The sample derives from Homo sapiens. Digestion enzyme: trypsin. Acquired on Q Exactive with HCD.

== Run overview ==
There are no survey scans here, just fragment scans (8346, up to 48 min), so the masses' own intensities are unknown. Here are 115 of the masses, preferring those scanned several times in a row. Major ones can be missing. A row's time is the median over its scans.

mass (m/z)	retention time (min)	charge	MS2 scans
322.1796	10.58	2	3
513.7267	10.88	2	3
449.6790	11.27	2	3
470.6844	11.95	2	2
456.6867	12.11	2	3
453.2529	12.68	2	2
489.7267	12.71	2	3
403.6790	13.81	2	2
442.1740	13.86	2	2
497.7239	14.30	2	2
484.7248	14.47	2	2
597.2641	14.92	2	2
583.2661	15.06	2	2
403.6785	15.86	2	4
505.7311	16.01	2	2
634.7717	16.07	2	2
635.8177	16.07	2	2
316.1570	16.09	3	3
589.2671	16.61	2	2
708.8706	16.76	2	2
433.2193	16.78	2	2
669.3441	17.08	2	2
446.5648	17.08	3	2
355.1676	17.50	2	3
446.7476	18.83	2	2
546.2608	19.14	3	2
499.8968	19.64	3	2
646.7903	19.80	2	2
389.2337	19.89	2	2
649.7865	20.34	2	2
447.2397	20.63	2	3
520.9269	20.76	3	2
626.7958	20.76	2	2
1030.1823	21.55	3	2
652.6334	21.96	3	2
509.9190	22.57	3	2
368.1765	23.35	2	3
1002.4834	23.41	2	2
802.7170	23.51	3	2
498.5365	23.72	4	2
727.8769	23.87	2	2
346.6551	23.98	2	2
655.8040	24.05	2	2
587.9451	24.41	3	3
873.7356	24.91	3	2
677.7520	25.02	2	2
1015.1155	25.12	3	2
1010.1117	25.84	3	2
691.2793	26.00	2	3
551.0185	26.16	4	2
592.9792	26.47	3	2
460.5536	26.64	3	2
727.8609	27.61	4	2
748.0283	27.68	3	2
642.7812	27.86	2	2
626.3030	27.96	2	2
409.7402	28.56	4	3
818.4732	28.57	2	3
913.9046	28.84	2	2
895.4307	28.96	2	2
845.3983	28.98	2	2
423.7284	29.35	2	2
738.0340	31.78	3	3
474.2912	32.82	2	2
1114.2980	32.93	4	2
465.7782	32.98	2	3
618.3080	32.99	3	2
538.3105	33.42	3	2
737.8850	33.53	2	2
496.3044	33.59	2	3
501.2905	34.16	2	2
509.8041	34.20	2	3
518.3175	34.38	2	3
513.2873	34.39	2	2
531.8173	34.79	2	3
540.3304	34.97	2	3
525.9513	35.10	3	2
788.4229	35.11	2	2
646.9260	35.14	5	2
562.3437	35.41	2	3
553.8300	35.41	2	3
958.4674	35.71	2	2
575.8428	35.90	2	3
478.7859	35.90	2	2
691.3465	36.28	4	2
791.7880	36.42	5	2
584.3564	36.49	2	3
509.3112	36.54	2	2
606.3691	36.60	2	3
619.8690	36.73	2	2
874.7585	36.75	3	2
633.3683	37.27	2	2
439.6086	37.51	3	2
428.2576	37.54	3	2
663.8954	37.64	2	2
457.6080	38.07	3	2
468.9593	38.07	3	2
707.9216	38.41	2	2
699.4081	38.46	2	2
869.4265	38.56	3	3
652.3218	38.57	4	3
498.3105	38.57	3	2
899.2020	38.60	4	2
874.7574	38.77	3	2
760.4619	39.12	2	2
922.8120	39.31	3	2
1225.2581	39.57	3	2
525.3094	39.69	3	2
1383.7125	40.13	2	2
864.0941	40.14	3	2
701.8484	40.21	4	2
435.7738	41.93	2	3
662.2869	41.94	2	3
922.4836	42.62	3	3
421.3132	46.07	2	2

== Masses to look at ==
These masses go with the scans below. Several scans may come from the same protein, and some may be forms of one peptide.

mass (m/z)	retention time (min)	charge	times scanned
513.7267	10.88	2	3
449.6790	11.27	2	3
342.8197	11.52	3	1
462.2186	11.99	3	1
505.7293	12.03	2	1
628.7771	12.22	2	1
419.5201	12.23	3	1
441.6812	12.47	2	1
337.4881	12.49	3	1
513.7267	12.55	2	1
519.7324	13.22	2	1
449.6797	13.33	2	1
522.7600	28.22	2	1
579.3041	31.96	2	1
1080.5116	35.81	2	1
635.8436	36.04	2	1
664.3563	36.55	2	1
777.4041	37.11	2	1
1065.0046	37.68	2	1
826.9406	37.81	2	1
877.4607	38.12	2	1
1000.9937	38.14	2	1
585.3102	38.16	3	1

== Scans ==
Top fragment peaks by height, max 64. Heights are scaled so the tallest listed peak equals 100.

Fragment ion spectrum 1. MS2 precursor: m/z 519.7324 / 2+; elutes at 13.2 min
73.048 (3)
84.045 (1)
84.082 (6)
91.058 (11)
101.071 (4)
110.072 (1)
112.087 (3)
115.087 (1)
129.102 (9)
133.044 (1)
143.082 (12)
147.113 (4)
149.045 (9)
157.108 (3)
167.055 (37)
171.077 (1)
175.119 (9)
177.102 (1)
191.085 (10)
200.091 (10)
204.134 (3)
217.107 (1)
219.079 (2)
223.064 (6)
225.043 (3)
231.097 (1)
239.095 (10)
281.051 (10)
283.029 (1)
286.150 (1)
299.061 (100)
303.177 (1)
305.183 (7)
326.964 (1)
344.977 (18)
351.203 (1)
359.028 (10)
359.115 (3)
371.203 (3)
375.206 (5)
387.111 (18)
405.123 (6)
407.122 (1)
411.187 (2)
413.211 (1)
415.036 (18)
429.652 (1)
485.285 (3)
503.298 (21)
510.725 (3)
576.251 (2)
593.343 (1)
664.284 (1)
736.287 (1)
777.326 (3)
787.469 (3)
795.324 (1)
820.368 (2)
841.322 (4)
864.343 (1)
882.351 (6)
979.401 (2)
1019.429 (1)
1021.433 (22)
Annotated peaks: y1+ +R 175.119, y2+ +Q 303.177, y5+ +SNC[Carbamidomethyl] 664.284, y6+ +M 795.324, y7+ +S 882.351, b5+ 576.251, b6+ +C[Carbamidomethyl] 736.287, b7+ +Q 864.343, y1-H2O+ 157.108, y2-NH3+ 286.150, p-H2O++ 510.725, Imm-Q-NH3 84.045, Imm-Q 101.071, Imm-R-NH3 112.087, Imm-C(cam) 133.044
Sequences that fit:
- RSMSNC[Carbamidomethyl]QR, 90%
Protein: Partner and localizer of BRCA2 (PALB2, Q86YC2)

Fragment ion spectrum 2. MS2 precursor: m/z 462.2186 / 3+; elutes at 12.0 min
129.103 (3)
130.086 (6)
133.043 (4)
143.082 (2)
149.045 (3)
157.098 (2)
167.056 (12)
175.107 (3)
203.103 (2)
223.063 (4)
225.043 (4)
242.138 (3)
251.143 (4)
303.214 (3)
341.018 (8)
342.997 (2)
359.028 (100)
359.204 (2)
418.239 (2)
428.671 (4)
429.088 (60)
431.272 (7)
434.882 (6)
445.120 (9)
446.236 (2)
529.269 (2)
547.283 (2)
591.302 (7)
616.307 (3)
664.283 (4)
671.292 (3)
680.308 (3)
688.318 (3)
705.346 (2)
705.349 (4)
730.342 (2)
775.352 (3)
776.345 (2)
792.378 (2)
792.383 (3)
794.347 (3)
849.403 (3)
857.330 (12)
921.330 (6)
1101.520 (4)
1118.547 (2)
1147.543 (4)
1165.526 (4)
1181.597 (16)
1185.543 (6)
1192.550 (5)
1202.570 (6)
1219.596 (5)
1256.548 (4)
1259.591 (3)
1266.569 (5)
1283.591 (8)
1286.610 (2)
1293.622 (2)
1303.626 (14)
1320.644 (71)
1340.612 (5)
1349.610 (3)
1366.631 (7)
Annotated peaks: y2+ +RK 303.214, y3+ +Q 431.272, y4+ +C[Carbamidomethyl] 591.302, y5+ +N 705.346, y6+ +S 792.378, y10+ 1283.591, b2+ +TT 203.103, b3+ +R 359.204, b4+ +S 446.236, b6+ +M[Oxidation]S 680.308, b7+ +N 794.347, y1-H2O+ 129.103, y1-NH3+ 130.086, y5-NH3+ 688.318, y6-NH3+ 775.352, y9-CH4SO+ 1118.547, y9-NH3+ 1165.526, y10-CH4SO+ 1219.596, y10-NH3+ 1266.569, b5-CH4SO+ 529.269, b6-CH4SO+ 616.307, a2+ 175.107, a4+ 418.239, Imm-C(cam) 133.043
Sequences that fit:
- TTRSM[Oxidation]SNC[Carbamidomethyl]QRK, 90%
Protein: Partner and localizer of BRCA2 (PALB2, Q86YC2)

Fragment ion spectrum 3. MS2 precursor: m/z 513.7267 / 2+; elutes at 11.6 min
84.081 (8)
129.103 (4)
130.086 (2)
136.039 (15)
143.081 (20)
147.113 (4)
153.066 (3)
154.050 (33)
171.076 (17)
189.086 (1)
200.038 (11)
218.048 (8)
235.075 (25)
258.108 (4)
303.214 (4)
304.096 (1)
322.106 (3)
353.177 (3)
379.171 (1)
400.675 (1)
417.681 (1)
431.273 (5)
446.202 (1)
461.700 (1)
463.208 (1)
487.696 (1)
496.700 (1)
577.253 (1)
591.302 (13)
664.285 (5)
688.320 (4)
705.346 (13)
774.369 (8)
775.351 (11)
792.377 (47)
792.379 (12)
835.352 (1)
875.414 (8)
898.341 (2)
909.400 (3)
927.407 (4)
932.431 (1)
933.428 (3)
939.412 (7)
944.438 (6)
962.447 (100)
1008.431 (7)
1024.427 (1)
Against scan 2, this peptide measures about 358.20 Da lighter. The peaks in common include that scan's y2+, y3+, y4+, y5+ and y6+. Moved by the same mass: that scan's b6+ to 322.106 (b3+ here).
Annotated peaks: y1+ +K 147.113, y2+ +R 303.214, y3+ +Q 431.273, y4+ +C[Carbamidomethyl] 591.302, y5+ +N 705.346, y5++ 353.177, y6+ +S 792.379, y7+ +M[Oxidation] 939.412, b2+ +SM[Oxidation] 235.075, b3+ +S 322.106, y1-H2O+ 129.103, y1-NH3+ 130.086, y5-NH3+ 688.320, y6-H2O+ 774.369, y6-NH3+ 775.351, y7-CH4SO+ 875.414, y7-NH3++ 461.700, b2-CH4SO+ 171.076, b3-CH4SO+ 258.108, b3-H2O+ 304.096, Imm-K-NH3 84.081
Sequences that fit:
- SM[Oxidation]SNC[Carbamidomethyl]QRK, 99%
Protein: Partner and localizer of BRCA2 (PALB2, Q86YC2)

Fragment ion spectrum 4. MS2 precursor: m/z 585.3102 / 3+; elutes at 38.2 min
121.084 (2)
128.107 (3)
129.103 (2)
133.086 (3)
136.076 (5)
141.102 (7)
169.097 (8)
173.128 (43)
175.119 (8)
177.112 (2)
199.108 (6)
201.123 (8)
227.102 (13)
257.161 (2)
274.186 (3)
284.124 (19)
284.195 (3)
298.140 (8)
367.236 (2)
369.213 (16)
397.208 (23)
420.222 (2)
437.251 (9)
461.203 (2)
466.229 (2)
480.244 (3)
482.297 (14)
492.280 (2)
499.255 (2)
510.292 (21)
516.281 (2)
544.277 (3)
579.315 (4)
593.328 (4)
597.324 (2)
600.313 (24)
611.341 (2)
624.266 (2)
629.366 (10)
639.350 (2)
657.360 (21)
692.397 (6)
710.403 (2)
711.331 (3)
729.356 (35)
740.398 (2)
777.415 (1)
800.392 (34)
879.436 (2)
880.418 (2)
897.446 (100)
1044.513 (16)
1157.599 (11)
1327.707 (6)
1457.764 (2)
Annotated peaks: y1+ +R 175.119, y2+ +V 274.186, y3+ +Y 437.251, y4+ +Y 600.313, y5+ +E 729.356, y6+ +A 800.392, y7+ +P 897.446, y8+ +F 1044.513, y9+ +L 1157.599, y11+ +GL 1327.707, b2+ +TV 201.123, b6+ 597.324, b7+ +L 710.403, y2-NH3+ 257.161, y3-NH3+ 420.222, y7-H2O+ 879.436, y7-NH3+ 880.418, b5-H2O+ 466.229, b7-H2O+ 692.397, a2+ 173.128, internal-PA-CO 141.102, internal-PA 169.097, internal-PE-CO 199.108, internal-PE 227.102, internal-PEG 284.124, internal-GLL 284.195, internal-PAE 298.140, internal-PEGL 397.208, internal-PAEY 461.203, internal-PEGLL 510.292, internal-PAEYY 624.266, internal-PEGLLF 657.360, Imm-Y 136.076
Sequences that fit:
- TVPEGLLFPAEYYVR, 99%
Protein: Partner and localizer of BRCA2 (PALB2, Q86YC2)

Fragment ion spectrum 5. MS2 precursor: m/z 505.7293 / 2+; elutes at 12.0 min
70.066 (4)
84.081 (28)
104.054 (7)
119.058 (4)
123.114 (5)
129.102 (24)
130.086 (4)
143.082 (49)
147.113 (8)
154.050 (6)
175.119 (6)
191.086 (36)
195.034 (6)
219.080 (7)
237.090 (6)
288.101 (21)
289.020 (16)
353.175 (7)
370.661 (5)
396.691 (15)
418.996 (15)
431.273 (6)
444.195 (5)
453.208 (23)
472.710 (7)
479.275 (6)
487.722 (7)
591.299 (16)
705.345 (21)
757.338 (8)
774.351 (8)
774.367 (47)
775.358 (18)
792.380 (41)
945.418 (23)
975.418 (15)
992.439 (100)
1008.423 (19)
Relative to scan 3, the neutral mass is about 15.99 Da lighter. Recurring here: that scan's y1+, y3+, y4+, y5+, y5++ and y6+. Moved by the same mass: that scan's b2+ to 219.080.
Annotated peaks: y1+ +K 147.113, y3+ +QR 431.273, y4+ +C[Carbamidomethyl] 591.299, y5+ +N 705.345, y5++ 353.175, y6+ +S 792.380, y6++ 396.691, b2+ +SM 219.080, y1-H2O+ 129.102, y1-NH3+ 130.086, y6-H2O+ 774.367, y6-NH3+ 775.358, y7-H2O++ 453.208, b3-H2O+ 288.101, a2+ 191.086, Imm-K-NH3 84.081, Imm-M 104.054
Sequences that fit:
- SMSNC[Carbamidomethyl]QRK, 99%
Protein: Partner and localizer of BRCA2 (PALB2, Q86YC2)

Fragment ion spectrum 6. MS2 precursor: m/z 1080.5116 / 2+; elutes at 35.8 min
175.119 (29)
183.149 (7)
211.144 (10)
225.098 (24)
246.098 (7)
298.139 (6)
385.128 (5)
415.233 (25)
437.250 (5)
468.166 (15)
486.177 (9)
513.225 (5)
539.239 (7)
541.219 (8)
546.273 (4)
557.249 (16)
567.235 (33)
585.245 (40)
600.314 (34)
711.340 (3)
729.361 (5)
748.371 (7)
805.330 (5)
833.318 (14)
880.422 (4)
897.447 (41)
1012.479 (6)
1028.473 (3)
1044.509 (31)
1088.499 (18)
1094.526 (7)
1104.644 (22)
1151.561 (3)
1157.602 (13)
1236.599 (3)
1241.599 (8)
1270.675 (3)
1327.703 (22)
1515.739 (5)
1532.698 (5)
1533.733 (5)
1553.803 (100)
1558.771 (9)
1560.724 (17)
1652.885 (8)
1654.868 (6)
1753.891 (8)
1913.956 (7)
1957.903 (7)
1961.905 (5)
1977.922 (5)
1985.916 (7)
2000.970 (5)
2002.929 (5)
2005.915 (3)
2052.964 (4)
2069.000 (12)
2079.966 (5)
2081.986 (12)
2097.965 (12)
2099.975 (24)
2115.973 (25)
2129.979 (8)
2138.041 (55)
Relative to scan 4, this peptide measures about 406.10 Da heavier. The peaks in common include that scan's y1+, y3+, y4+, y5+, y7+, y8+, y9+ and y11+.
Annotated peaks: y1+ +R 175.119, y3+ +YV 437.250, y4+ +Y 600.314, y5+ +E 729.361, y7+ +PA 897.447, y8+ +F 1044.509, y9+ +L 1157.602, y10+ +L 1270.675, y11+ +G 1327.703, b2+ +HS 225.098, b3+ +C[Carbamidomethyl] 385.128, b4+ +T 486.177, b5+ +V 585.245, b7+ +PE[Cation:Na] 833.318, b14+ 1560.724, b17+ +YYV 1985.916, y5-H2O+ 711.340, y7-NH3+ 880.422, y13-NH3+ 1558.771, y17-NH3+ 2005.915, b4-H2O+ 468.166, b5-H2O+ 567.235, a5+ 557.249, a7+ 805.330, a17+ 1957.903, internal-PAE 298.139
Sequences that fit:
- HSC[Carbamidomethyl]TVPEGLLFPAEYYVR, carrying a sodium ion in place of a proton (+21.982 Da) at an undetermined site, 90%
Protein: Partner and localizer of BRCA2 (PALB2, Q86YC2)

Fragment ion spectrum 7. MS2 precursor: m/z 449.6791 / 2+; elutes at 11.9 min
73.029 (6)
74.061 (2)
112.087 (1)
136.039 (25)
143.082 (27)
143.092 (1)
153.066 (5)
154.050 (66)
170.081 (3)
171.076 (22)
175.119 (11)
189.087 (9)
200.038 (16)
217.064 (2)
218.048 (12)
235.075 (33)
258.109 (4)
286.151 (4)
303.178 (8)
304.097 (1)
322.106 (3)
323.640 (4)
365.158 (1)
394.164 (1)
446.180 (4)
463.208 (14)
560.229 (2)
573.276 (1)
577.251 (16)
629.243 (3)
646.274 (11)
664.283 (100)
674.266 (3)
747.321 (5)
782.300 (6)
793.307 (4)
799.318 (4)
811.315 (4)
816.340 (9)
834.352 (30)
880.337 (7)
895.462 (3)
Against scan 3, this peptide measures about 128.10 Da lighter. The peaks in common include scan 3's b2+ and b3+. Shifted by that mass: scan 3's y2+ to 175.119 (y1+ here), y3+ to 303.178 (y2+ here), y4+ to 463.208 (y3+ here), y5+ to 577.251 (y4+ here), y6+ to 664.283 (y5+ here).
Annotated peaks: y1+ +R 175.119, y2+ +Q 303.178, y3+ +C[Carbamidomethyl] 463.208, y4+ +N 577.251, y5+ +S 664.283, y6+ +M[Oxidation] 811.315, b2+ +SM[Oxidation] 235.075, b3+ +S 322.106, y2-NH3+ 286.151, y3-NH3+ 446.180, y4-NH3+ 560.229, y5-H2O+ 646.274, y5-H2O++ 323.640, y6-CH4SO+ 747.321, y6-H2O+ 793.307, b2-CH4SO+ 171.076, b2-H2O+ 217.064, b3-CH4SO+ 258.109, b3-H2O+ 304.097, Imm-R-NH3 112.087
Sequences that fit:
- SM[Oxidation]SNC[Carbamidomethyl]QR, 99%
Protein: Partner and localizer of BRCA2 (PALB2, Q86YC2)

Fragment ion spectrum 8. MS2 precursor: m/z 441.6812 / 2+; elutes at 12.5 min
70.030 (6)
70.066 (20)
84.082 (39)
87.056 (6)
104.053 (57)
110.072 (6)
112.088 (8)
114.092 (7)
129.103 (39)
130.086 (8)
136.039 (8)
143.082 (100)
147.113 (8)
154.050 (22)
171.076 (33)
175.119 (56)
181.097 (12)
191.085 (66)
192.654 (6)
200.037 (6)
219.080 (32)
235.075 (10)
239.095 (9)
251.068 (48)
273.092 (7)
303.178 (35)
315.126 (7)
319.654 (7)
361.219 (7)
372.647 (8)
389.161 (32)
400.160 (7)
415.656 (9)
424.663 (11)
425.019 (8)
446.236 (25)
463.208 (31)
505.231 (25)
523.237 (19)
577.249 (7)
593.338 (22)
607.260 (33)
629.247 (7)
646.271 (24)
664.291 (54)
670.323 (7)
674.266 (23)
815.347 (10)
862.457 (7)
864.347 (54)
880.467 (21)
Against scan 7, this peptide measures about 16.00 Da lighter. The peaks in common include scan 7's y1+, y2+, y3+ and y4+. Shifted by that mass: scan 7's b2+ to 219.080.
Annotated peaks: y1+ +R 175.119, y2+ +Q 303.178, y3+ +C[Carbamidomethyl] 463.208, y4+ +N 577.249, b2+ +SM 219.080, y5-H2O+ 646.271, y6-H2O++ 389.161, a2+ 191.085, Imm-N 87.056, Imm-M 104.053, Imm-R-NH3 112.088
Sequences that fit:
- SMSNC[Carbamidomethyl]QR, 95%
Protein: Partner and localizer of BRCA2 (PALB2, Q86YC2)

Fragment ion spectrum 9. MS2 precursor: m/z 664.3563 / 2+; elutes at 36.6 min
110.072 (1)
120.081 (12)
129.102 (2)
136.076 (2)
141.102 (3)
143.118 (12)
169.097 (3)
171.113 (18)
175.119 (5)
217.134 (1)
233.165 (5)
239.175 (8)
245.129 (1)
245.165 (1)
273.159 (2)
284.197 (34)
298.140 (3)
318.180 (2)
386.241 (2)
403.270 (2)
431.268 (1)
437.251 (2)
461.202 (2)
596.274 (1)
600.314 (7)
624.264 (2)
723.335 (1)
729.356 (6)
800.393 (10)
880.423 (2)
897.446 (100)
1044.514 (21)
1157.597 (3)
Relative to scan 4, the neutral mass is about 426.21 Da lighter. Shared peaks include that scan's y1+, y3+, y4+, y5+, y6+, y7+, y8+ and y9+. Shifted by that mass: that scan's b6+ to 171.113 (b2+ here), b7+ to 284.197 (b3+ here).
Annotated peaks: y1+ +R 175.119, y3+ +YV 437.251, y4+ +Y 600.314, y5+ +E 729.356, y6+ +A 800.393, y7+ +P 897.446, y8+ +F 1044.514, y9+ +L 1157.597, b2+ +GL 171.113, b3+ +L 284.197, b4+ +F 431.268, y7-NH3+ 880.423, a2+ 143.118, a4+ 403.270, internal-PA-CO 141.102, internal-PA 169.097, internal-FP-CO 217.134, internal-FP 245.129, internal-PAE 298.140, internal-PAEY 461.202, internal-PAEYY 624.264, internal-PAEYYV 723.335, Imm-F 120.081, Imm-Y 136.076
Sequences that fit:
- GLLFPAEYYVR, 99%
Protein: Partner and localizer of BRCA2 (PALB2, Q86YC2)

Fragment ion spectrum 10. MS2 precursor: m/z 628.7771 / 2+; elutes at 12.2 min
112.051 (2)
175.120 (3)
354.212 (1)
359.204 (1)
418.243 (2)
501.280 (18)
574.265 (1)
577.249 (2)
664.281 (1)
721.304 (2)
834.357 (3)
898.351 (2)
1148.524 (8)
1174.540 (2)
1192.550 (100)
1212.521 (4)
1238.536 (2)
Compared with scan 2, this peptide measures about 128.09 Da lighter. Shared peaks include scan 2's b3+. Moved by the same mass: scan 2's y2+ to 175.120 (y1+ here), y5+ to 577.249 (y4+ here), y6+ to 664.281 (y5+ here).
Annotated peaks: y1+ +R 175.120, y4+ +NC[Carbamidomethyl]Q 577.249, y5+ +S 664.281, y7+ +SM[Oxidation] 898.351, b3+ +TTR 359.204, y7-CH4SO+ 834.357
Sequences that fit:
- TTRSM[Oxidation]SNC[Carbamidomethyl]QR, 90%
Protein: Partner and localizer of BRCA2 (PALB2, Q86YC2)

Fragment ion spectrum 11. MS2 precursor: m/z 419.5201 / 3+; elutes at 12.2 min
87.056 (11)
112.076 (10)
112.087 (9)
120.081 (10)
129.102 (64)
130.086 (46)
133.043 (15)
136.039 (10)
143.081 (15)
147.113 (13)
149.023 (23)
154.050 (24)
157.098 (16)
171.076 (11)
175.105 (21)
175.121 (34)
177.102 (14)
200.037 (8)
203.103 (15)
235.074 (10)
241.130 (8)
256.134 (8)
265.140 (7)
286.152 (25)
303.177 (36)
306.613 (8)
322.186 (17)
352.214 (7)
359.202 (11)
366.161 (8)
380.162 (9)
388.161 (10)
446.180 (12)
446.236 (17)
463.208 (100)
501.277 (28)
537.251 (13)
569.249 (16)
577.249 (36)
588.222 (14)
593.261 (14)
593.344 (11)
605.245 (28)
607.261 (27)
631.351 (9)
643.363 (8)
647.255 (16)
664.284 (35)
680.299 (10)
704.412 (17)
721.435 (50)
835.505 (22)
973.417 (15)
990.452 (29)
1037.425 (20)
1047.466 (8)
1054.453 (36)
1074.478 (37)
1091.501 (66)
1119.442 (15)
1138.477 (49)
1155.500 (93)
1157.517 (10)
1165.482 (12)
Same neutral mass as scan 10, in a different charge state and at about the same time. Recurring here: scan 10's b3+, y1+, y4+ and y5+.
Annotated peaks: y1+ +R 175.121, y2+ +Q 303.177, y3+ +C[Carbamidomethyl] 463.208, y4+ +N 577.249, y5+ +S 664.284, y8+ +RSM[Oxidation] 1054.453, y9+ +T 1155.500, b2+ +TT 203.103, b3+ +R 359.202, b4+ +S 446.236, b6+ +M[Oxidation]S 680.299, y2-NH3+ 286.152, y3-NH3+ 446.180, y5-NH3+ 647.255, y8-CH4SO+ 990.452, y8-NH3+ 1037.425, y9-CH4SO+ 1091.501, y9-NH3+ 1138.477, y9-H2O++ 569.249, a2+ 175.105, internal-SM[Oxidation] 235.074, Imm-N 87.056, Imm-R-NH3 112.087, Imm-C(cam) 133.043
Sequences that fit:
- TTRSM[Oxidation]SNC[Carbamidomethyl]QR, 99%
Protein: Partner and localizer of BRCA2 (PALB2, Q86YC2)

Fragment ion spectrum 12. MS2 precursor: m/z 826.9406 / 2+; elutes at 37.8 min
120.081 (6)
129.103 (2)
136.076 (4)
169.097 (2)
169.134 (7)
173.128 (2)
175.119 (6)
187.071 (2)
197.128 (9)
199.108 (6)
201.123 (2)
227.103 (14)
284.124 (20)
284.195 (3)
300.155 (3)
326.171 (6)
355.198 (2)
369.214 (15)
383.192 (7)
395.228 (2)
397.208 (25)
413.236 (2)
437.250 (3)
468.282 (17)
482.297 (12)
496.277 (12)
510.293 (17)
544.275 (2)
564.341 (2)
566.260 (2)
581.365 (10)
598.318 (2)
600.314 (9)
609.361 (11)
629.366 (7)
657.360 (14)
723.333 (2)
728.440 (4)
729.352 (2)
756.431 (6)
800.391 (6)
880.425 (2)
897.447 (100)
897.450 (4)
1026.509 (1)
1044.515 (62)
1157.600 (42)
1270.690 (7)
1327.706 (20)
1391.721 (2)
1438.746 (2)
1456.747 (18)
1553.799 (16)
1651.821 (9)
Relative to scan 4, the neutral mass is about 101.04 Da lighter. Recurring here: scan 4's y3+, y4+, y5+, y6+, y7+, y8+, y9+ and y11+. Moved by the same mass: that scan's b6+ to 496.277 (b5+ here), b7+ to 609.361 (b6+ here).
Annotated peaks: y1+ +R 175.119, y3+ +YV 437.250, y4+ +Y 600.314, y5+ +E 729.352, y6+ +A 800.391, y7+ +P 897.447, y8+ +F 1044.515, y9+ +L 1157.600, y10+ +L 1270.690, y11+ +G 1327.706, y12+ +E 1456.747, y13+ +P 1553.799, b2+ +VP 197.128, b3+ +E 326.171, b4+ +G 383.192, b5+ +L 496.277, b6+ +L 609.361, b7+ +F 756.431, y7-NH3+ 880.425, y8-H2O+ 1026.509, y12-H2O+ 1438.746, a2+ 169.134, a4+ 355.198, a5+ 468.282, a6+ 581.365, internal-PA 169.097, internal-EG 187.071, internal-PE-CO 199.108, internal-PE 227.103, internal-PEG 284.124, internal-GLL 284.195, internal-EGL 300.155, internal-PEGL 397.208, internal-PEGLL 510.293, internal-PEGLLF 657.360, internal-PAEYYV 723.333, Imm-F 120.081, Imm-Y 136.076
Sequences that fit:
- VPEGLLFPAEYYVR, 99%
Protein: Partner and localizer of BRCA2 (PALB2, Q86YC2)

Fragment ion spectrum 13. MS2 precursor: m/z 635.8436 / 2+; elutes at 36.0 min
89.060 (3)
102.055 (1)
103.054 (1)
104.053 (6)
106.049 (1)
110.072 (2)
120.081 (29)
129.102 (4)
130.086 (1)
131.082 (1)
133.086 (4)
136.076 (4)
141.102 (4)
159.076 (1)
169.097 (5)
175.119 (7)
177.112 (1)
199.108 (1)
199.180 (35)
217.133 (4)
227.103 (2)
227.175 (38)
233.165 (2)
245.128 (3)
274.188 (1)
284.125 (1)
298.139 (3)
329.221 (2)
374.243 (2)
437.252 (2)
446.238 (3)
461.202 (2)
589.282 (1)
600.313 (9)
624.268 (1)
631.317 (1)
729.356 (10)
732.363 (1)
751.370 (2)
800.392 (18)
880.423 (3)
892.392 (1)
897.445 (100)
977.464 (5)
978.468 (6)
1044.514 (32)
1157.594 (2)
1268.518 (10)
Relative to scan 9, the neutral mass is about 57.03 Da lighter. Shared peaks include that scan's y1+, y3+, y4+, y5+, y6+, y7+, y8+ and y9+. Shifted by that mass: that scan's b3+ to 227.175 (b2+ here), b4+ to 374.243 (b3+ here).
Annotated peaks: y1+ +R 175.119, y2+ +V 274.188, y3+ +Y 437.252, y4+ +Y 600.313, y5+ +E 729.356, y6+ +A 800.392, y7+ +P 897.445, y8+ +F 1044.514, y9+ +L 1157.594, b2+ +LL 227.175, b3+ +F 374.243, y7-NH3+ 880.423, a2+ 199.180, internal-PA-CO 141.102, internal-PA 169.097, internal-FP-CO 217.133, internal-FP 245.128, internal-PAE 298.139, internal-PAEY 461.202, internal-PAEYY 624.268, Imm-E 102.055, Imm-F 120.081, Imm-Y 136.076
Sequences that fit:
- LLFPAEYYVR, 99%
Protein: Partner and localizer of BRCA2 (PALB2, Q86YC2)

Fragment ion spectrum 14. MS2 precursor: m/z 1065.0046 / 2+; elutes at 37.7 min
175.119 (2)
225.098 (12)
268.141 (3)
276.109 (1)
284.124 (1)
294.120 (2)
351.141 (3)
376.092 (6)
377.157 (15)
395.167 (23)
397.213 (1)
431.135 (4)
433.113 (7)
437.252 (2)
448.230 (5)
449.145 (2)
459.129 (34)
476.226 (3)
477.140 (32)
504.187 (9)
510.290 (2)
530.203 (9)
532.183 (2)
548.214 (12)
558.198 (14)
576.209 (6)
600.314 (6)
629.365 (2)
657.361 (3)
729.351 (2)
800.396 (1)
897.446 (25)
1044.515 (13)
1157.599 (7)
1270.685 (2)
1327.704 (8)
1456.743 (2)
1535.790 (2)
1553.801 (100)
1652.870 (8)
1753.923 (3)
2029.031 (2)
Relative to scan 6, the neutral mass is about 31.01 Da lighter. Recurring here: scan 6's y3+, y4+, y5+, y7+, y8+, y9+, y10+ and y11+.
Annotated peaks: y1+ +R 175.119, y3+ +YV 437.252, y4+ +Y 600.314, y5+ +E 729.351, y6+ +A 800.396, y7+ +P 897.446, y8+ +F 1044.515, y9+ +L 1157.599, y10+ +L 1270.685, y11+ +G 1327.704, y12+ +E 1456.743, y13+ +P 1553.801, y14+ +V 1652.870, y15+ +T 1753.923, b2+ +HS 225.098, b3+ +C[Trioxidation] 376.092, b4+ +T 477.140, b5+ +V 576.209, y13-H2O+ 1535.790, b4-H2O+ 459.129, b5-H2O+ 558.198, a4+ 449.145, a5+ 548.214, internal-PEG 284.124, internal-PEGLL 510.290, internal-PEGLLF 657.361
Sequences that fit:
- HSC[Trioxidation]TVPEGLLFPAEYYVR, 90%
Protein: Partner and localizer of BRCA2 (PALB2, Q86YC2)

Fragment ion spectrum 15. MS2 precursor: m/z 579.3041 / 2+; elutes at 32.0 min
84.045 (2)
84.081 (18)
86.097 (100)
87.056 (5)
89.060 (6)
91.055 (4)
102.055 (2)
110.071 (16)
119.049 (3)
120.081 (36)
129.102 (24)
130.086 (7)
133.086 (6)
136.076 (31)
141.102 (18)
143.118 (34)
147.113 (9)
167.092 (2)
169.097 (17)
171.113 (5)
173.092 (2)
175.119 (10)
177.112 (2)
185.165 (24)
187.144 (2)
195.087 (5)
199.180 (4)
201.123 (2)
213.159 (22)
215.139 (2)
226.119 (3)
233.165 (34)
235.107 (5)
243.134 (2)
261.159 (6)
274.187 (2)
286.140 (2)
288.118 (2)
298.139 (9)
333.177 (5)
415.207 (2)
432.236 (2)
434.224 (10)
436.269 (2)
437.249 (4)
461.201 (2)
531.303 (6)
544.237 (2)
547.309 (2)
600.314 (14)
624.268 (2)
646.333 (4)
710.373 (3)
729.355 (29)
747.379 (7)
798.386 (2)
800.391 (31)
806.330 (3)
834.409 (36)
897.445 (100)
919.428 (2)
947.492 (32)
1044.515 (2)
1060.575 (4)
Compared with scan 13, this peptide measures about 113.08 Da lighter. The peaks in common include that scan's y1+, y2+, y3+, y4+, y5+, y6+, y7+ and y8+. Shifted by that mass: that scan's b3+ to 261.159 (b2+ here).
Annotated peaks: y1+ +R 175.119, y2+ +V 274.187, y3+ +Y 437.249, y4+ +Y 600.314, y5+ +E 729.355, y6+ +A 800.391, y7+ +P 897.445, y8+ +F 1044.515, b2+ +LF 261.159, a2+ 233.165, internal-PA-CO 141.102, internal-PA 169.097, internal-PAE 298.139, internal-PAEY 461.201, internal-PAEYY 624.268, Imm-E-H2O 84.045, Imm-L/I 86.097, Imm-E 102.055, Imm-F 120.081, Imm-Y 136.076
Sequences that fit:
- LFPAEYYVR, 99%
Protein: Partner and localizer of BRCA2 (PALB2, Q86YC2)

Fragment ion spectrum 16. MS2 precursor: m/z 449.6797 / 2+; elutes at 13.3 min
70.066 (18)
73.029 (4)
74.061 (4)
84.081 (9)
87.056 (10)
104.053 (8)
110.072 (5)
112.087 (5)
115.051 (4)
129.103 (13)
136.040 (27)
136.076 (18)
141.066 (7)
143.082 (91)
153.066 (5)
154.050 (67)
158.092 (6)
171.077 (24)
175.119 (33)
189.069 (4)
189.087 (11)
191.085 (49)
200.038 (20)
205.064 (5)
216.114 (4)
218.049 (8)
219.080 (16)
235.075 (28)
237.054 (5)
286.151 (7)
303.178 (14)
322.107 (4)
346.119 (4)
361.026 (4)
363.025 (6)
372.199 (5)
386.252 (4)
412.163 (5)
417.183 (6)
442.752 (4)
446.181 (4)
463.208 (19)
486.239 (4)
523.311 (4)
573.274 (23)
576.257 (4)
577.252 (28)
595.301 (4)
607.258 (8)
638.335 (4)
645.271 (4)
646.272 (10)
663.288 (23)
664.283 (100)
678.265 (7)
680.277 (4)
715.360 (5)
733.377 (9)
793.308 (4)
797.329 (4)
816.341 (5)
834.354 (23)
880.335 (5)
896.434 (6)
Same precursor as scan 7. Recurring here: scan 7's b2+, b3+, y1+, y2+, y3+, y4+ and y5+.
Annotated peaks: y1+ +R 175.119, y2+ +Q 303.178, y3+ +C[Carbamidomethyl] 463.208, y4+ +N 577.252, y5+ +S 664.283, b2+ +SM[Oxidation] 235.075, b3+ +S 322.107, y1-NH3+ 158.092, y2-NH3+ 286.151, y3-NH3+ 446.181, y5-H2O+ 646.272, y6-H2O+ 793.308, b2-CH4SO+ 171.077, Imm-N 87.056, Imm-M 104.053, Imm-R-NH3 112.087
Sequences that fit:
- SM[Oxidation]SNC[Carbamidomethyl]QR, 99%
Protein: Partner and localizer of BRCA2 (PALB2, Q86YC2)

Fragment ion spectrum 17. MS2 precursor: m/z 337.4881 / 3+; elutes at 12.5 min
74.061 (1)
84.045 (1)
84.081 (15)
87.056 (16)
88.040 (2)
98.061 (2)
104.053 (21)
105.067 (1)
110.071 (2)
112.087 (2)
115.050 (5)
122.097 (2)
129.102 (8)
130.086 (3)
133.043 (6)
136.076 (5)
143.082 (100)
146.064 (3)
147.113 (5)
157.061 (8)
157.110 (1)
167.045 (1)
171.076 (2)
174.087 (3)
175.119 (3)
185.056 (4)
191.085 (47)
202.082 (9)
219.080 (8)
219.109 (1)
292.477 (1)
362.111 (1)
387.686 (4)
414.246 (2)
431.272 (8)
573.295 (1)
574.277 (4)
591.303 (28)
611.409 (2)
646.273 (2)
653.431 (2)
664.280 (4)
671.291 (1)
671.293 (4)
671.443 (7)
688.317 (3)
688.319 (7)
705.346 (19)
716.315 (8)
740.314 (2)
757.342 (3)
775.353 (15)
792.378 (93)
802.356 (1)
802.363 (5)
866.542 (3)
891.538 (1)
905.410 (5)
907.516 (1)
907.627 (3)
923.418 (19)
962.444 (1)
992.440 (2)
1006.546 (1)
The same neutral mass as scan 5, at another charge and at about the same time. Recurring here: scan 5's b2+, y1+, y3+, y4+, y5+ and y6+.
Annotated peaks: y1+ +K 147.113, y1++ 74.061, y3+ +QR 431.272, y4+ +C[Carbamidomethyl] 591.303, y5+ +N 705.346, y6+ +S 792.378, y7+ +M 923.418, b2+ +SM 219.080, y1-H2O+ 129.102, y1-NH3+ 130.086, y3-NH3+ 414.246, y4-H2O+ 573.295, y4-NH3+ 574.277, y5-NH3+ 688.319, y6-NH3+ 775.353, y6-H2O++ 387.686, y7-H2O+ 905.410, a2+ 191.085, internal-SN-CO 174.087, internal-SN 202.082, internal-SNC[Carbamidomethyl] 362.111, Imm-Q-NH3 84.045, Imm-K-NH3 84.081, Imm-N 87.056, Imm-M 104.053, Imm-R-NH3 112.087, Imm-C(cam) 133.043
Sequences that fit:
- SMSNC[Carbamidomethyl]QRK, 99%
Protein: Partner and localizer of BRCA2 (PALB2, Q86YC2)

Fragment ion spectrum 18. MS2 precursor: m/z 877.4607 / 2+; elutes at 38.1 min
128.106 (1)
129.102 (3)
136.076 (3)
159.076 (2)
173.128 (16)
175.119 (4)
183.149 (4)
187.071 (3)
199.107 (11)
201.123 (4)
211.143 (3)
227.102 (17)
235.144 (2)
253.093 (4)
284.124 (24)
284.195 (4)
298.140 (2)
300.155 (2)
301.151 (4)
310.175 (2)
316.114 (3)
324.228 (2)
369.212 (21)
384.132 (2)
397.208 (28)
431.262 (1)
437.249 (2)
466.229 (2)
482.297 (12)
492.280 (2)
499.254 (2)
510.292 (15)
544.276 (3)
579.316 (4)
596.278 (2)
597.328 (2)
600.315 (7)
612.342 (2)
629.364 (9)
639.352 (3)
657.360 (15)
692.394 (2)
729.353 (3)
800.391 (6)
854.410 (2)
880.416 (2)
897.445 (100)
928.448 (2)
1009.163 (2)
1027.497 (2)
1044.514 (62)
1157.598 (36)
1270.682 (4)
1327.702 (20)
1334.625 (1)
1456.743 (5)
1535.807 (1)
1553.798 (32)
Same neutral mass as scan 4, in a different charge state and at about the same time. The peaks in common include scan 4's y3+, y4+, y5+, y6+, y7+, y8+, y9+ and y11+.
Annotated peaks: y1+ +R 175.119, y3+ +YV 437.249, y4+ +Y 600.315, y5+ +E 729.353, y6+ +A 800.391, y7+ +P 897.445, y8+ +F 1044.514, y9+ +L 1157.598, y10+ +L 1270.682, y11+ +G 1327.702, y12+ +E 1456.743, y13+ +P 1553.798, b2+ +TV 201.123, b6+ 597.328, y7-NH3+ 880.416, y8-NH3+ 1027.497, b5-H2O+ 466.229, b6-H2O+ 579.316, b7-H2O+ 692.394, a2+ 173.128, internal-EG-CO 159.076, internal-EG 187.071, internal-PE-CO 199.107, internal-PE 227.102, internal-PEG 284.124, internal-GLL 284.195, internal-PAE 298.140, internal-EGL 300.155, internal-PEGL 397.208, internal-GLLF 431.262, internal-PEGLL 510.292, internal-PEGLLF 657.360, Imm-Y 136.076
Sequences that fit:
- TVPEGLLFPAEYYVR, 99%
Protein: Partner and localizer of BRCA2 (PALB2, Q86YC2)

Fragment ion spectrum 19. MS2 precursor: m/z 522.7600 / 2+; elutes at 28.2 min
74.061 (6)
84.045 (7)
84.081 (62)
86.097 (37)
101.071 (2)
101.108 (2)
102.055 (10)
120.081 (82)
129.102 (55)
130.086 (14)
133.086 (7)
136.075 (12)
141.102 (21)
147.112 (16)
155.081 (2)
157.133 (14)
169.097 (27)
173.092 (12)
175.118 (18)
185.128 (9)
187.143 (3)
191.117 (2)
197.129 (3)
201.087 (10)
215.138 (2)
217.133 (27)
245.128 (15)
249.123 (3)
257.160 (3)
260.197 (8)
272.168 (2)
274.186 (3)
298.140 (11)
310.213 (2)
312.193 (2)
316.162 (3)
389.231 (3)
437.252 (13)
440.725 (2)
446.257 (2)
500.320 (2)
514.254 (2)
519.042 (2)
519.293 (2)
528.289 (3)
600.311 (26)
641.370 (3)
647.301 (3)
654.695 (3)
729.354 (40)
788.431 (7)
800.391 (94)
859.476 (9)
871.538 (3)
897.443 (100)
Against scan 15, this peptide measures about 113.09 Da lighter. Recurring here: scan 15's y1+, y2+, y3+, y4+, y5+, y6+ and y7+.
Annotated peaks: y1+ +R 175.118, y2+ +V 274.186, y3+ +Y 437.252, y4+ +Y 600.311, y5+ +E 729.354, y6+ +A 800.391, y7+ +P 897.443, b2+ +FP 245.128, b3+ +A 316.162, y2-NH3+ 257.160, a2+ 217.133, internal-PA-CO 141.102, internal-PA 169.097, internal-AE-CO 173.092, internal-AE 201.087, internal-PAE 298.140, Imm-E-H2O 84.045, Imm-E 102.055, Imm-F 120.081, Imm-Y 136.075
Sequences that fit:
- FPAEYYVR, 99%
Protein: Partner and localizer of BRCA2 (PALB2, Q86YC2)

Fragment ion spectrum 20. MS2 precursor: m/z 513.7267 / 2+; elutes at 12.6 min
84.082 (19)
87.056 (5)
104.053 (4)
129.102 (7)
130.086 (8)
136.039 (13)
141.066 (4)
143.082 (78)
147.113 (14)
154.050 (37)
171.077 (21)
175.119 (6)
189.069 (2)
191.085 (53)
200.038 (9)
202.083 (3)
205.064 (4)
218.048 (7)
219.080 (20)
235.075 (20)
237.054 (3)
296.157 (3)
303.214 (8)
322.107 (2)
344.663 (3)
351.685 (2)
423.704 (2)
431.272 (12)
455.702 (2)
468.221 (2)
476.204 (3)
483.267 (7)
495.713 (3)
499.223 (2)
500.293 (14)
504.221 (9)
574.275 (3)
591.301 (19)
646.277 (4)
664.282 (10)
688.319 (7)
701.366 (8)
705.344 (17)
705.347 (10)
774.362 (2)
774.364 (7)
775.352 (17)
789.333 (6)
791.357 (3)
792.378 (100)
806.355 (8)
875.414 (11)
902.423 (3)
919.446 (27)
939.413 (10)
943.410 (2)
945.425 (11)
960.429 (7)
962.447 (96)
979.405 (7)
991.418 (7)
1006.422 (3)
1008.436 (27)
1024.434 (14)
Same precursor as scan 3. Shared peaks include scan 3's b3+, y1+, y2+, y3+, y4+, y5+, y6+ and y7+.
Annotated peaks: y1+ +K 147.113, y2+ +R 303.214, y3+ +Q 431.272, y4+ +C[Carbamidomethyl] 591.301, y4++ 296.157, y5+ +N 705.347, y6+ +S 792.378, y7+ +M[Oxidation] 939.413, b2+ +SM[Oxidation] 235.075, b3+ +S 322.107, y1-H2O+ 129.102, y1-NH3+ 130.086, y4-NH3+ 574.275, y5-NH3+ 688.319, y5-NH3++ 344.663, y6-H2O+ 774.364, y6-NH3+ 775.352, y7-CH4SO+ 875.414, b2-CH4SO+ 171.077, Imm-K-NH3 84.082, Imm-N 87.056, Imm-M 104.053
Sequences that fit:
- SM[Oxidation]SNC[Carbamidomethyl]QRK, 99%
Protein: Partner and localizer of BRCA2 (PALB2, Q86YC2)

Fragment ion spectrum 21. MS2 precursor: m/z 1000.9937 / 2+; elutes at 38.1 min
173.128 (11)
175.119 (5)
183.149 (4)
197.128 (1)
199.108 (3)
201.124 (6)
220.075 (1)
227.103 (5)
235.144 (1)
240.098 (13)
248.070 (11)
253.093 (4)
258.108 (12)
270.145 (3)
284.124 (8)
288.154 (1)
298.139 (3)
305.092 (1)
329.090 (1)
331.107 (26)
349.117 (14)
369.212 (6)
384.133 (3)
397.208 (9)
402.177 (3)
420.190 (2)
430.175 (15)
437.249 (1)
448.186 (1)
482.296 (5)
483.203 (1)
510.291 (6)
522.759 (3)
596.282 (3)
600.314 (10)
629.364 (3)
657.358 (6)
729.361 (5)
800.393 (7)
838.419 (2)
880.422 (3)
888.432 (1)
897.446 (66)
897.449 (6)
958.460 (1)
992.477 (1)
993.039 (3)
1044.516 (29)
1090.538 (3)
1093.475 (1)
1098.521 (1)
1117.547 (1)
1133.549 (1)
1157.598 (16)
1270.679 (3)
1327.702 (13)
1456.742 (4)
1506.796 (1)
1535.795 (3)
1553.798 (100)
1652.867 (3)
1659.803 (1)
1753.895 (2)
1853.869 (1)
Compared with scan 4, this peptide measures about 247.06 Da heavier. The peaks in common include scan 4's y3+, y4+, y5+, y6+, y7+, y8+, y9+ and y11+. Moved by the same mass: that scan's b2+ to 448.186 (b4+ here).
Annotated peaks: y1+ +R 175.119, y3+ +YV 437.249, y4+ +Y 600.314, y5+ +E 729.361, y6+ +A 800.393, y7+ +P 897.446, y8+ +F 1044.516, y8++ 522.759, y9+ +L 1157.598, y10+ +L 1270.679, y11+ +G 1327.702, y12+ +E 1456.742, y13+ +P 1553.798, y14+ +V 1652.867, b2+ +SC[Carbamidomethyl] 248.070, b3+ +T 349.117, b4+ +V 448.186, y7-NH3+ 880.422, y13-H2O+ 1535.795, b3-H2O+ 331.107, b4-H2O+ 430.175, a2+ 220.075, a4+ 420.190, p-NH3++ 992.477, internal-TV-CO 173.128, internal-VP 197.128, internal-PE-CO 199.108, internal-TV 201.124, internal-PE 227.103, internal-PEG 284.124, internal-PAE 298.139, internal-PEGL 397.208, internal-PEGLL 510.291, internal-PEGLLF 657.358
Sequences that fit:
- SC[Carbamidomethyl]TVPEGLLFPAEYYVR, 99%
Protein: Partner and localizer of BRCA2 (PALB2, Q86YC2)

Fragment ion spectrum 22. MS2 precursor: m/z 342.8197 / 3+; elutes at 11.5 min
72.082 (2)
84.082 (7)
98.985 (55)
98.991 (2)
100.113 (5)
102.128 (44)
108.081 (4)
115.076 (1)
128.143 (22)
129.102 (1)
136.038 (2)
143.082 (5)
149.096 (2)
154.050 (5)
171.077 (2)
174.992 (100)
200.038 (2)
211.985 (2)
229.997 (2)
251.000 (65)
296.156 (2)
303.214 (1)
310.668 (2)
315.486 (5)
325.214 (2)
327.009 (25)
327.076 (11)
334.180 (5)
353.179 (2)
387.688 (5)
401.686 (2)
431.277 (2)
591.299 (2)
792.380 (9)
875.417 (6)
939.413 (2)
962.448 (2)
The same neutral mass as scan 3, at another charge and at about the same time. Recurring here: scan 3's y2+, y3+, y4+, y5++, y6+ and y7+.
Annotated peaks: y2+ +RK 303.214, y3+ +Q 431.277, y4+ +C[Carbamidomethyl] 591.299, y4++ 296.156, y5++ +N 353.179, y6+ +S 792.380, y7+ +M[Oxidation] 939.413, y1-H2O+ 129.102, y6-H2O++ 387.688, y7-CH4SO+ 875.417, b2-CH4SO+ 171.077, Imm-K-NH3 84.082
Sequences that fit:
- SM[Oxidation]SNC[Carbamidomethyl]QRK, 90%
Protein: Partner and localizer of BRCA2 (PALB2, Q86YC2)

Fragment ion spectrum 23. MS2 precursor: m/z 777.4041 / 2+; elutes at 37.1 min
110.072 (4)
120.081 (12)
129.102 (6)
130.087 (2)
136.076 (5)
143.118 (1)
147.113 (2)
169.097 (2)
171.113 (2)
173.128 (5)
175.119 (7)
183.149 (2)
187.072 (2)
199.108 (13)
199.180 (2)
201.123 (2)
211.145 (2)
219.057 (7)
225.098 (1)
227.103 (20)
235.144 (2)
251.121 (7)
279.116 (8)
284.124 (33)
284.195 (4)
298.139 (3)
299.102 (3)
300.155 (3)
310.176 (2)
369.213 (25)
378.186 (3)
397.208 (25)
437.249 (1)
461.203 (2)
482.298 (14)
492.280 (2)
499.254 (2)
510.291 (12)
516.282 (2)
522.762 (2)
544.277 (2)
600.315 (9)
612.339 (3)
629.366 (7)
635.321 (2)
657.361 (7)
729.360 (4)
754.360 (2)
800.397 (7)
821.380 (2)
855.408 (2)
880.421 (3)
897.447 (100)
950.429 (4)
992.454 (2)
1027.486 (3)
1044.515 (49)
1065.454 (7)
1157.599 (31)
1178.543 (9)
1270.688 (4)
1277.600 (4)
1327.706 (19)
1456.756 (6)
Compared with scan 12, the neutral mass is about 99.07 Da lighter. Shared peaks include that scan's y5+, y6+, y7+, y8+, y9+, y10+, y11+ and y12+. Shifted by that mass: that scan's b3+ to 227.103 (b2+ here), b4+ to 284.124 (b3+ here), b5+ to 397.208 (b4+ here), b6+ to 510.291 (b5+ here), b7+ to 657.361 (b6+ here).
Annotated peaks: y1+ +R 175.119, y3+ +YV 437.249, y4+ +Y 600.315, y5+ +E 729.360, y6+ +A 800.397, y7+ +P 897.447, y8+ +F 1044.515, y8++ 522.762, y9+ +L 1157.599, y10+ +L 1270.688, y11+ +G 1327.706, y12+ +E 1456.756, b2+ +PE 227.103, b3+ +G 284.124, b4+ +L 397.208, b5+ +L 510.291, b6+ +F 657.361, y7-NH3+ 880.421, y8-NH3+ 1027.486, b5-H2O+ 492.280, a2+ 199.108, a4+ 369.213, a5+ 482.298, a6+ 629.366, internal-GL-CO 143.118, internal-PA 169.097, internal-GL 171.113, internal-EG 187.072, internal-GLL 284.195, internal-PAE 298.139, internal-EGL 300.155, internal-PAEY 461.203, Imm-F 120.081, Imm-Y 136.076
Sequences that fit:
- PEGLLFPAEYYVR, 99%
Protein: Partner and localizer of BRCA2 (PALB2, Q86YC2)

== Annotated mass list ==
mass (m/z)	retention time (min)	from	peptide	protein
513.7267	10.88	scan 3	SM[Oxidation]SNC[Carbamidomethyl]QRK	PALB2
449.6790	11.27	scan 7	SM[Oxidation]SNC[Carbamidomethyl]QR	PALB2
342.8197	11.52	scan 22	SM[Oxidation]SNC[Carbamidomethyl]QRK	PALB2
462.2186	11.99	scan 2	TTRSM[Oxidation]SNC[Carbamidomethyl]QRK	PALB2
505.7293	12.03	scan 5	SMSNC[Carbamidomethyl]QRK	PALB2
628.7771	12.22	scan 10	TTRSM[Oxidation]SNC[Carbamidomethyl]QR	PALB2
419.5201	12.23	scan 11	TTRSM[Oxidation]SNC[Carbamidomethyl]QR	PALB2
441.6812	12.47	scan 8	SMSNC[Carbamidomethyl]QR	PALB2
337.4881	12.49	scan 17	SMSNC[Carbamidomethyl]QRK	PALB2
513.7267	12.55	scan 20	SM[Oxidation]SNC[Carbamidomethyl]QRK	PALB2
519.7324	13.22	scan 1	RSMSNC[Carbamidomethyl]QR	PALB2
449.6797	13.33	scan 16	SM[Oxidation]SNC[Carbamidomethyl]QR	PALB2
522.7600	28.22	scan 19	FPAEYYVR	PALB2
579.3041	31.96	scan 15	LFPAEYYVR	PALB2
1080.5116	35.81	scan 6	HSC[Carbamidomethyl]TVPEGLLFPAEYYVR with a sodium ion in place of a proton (+21.982 Da) (unlocalised)	PALB2
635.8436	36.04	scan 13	LLFPAEYYVR	PALB2
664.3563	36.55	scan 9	GLLFPAEYYVR	PALB2
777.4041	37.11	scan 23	PEGLLFPAEYYVR	PALB2
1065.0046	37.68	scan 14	HSC[Trioxidation]TVPEGLLFPAEYYVR	PALB2
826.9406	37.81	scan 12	VPEGLLFPAEYYVR	PALB2
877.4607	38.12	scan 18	TVPEGLLFPAEYYVR	PALB2
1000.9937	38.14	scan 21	SC[Carbamidomethyl]TVPEGLLFPAEYYVR	PALB2
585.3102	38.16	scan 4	TVPEGLLFPAEYYVR	PALB2

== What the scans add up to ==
- Scans 1, 2, 3, 4, 5, 6, 7, 8, 9, 10, 11, 12, 13, 14, 15, 16, 17, 18, 19, 20, 21, 22 and 23: 14 peptides of Partner and localizer of BRCA2 (PALB2, Q86YC2). These scans cover residues 394-422 of its 1186 residues.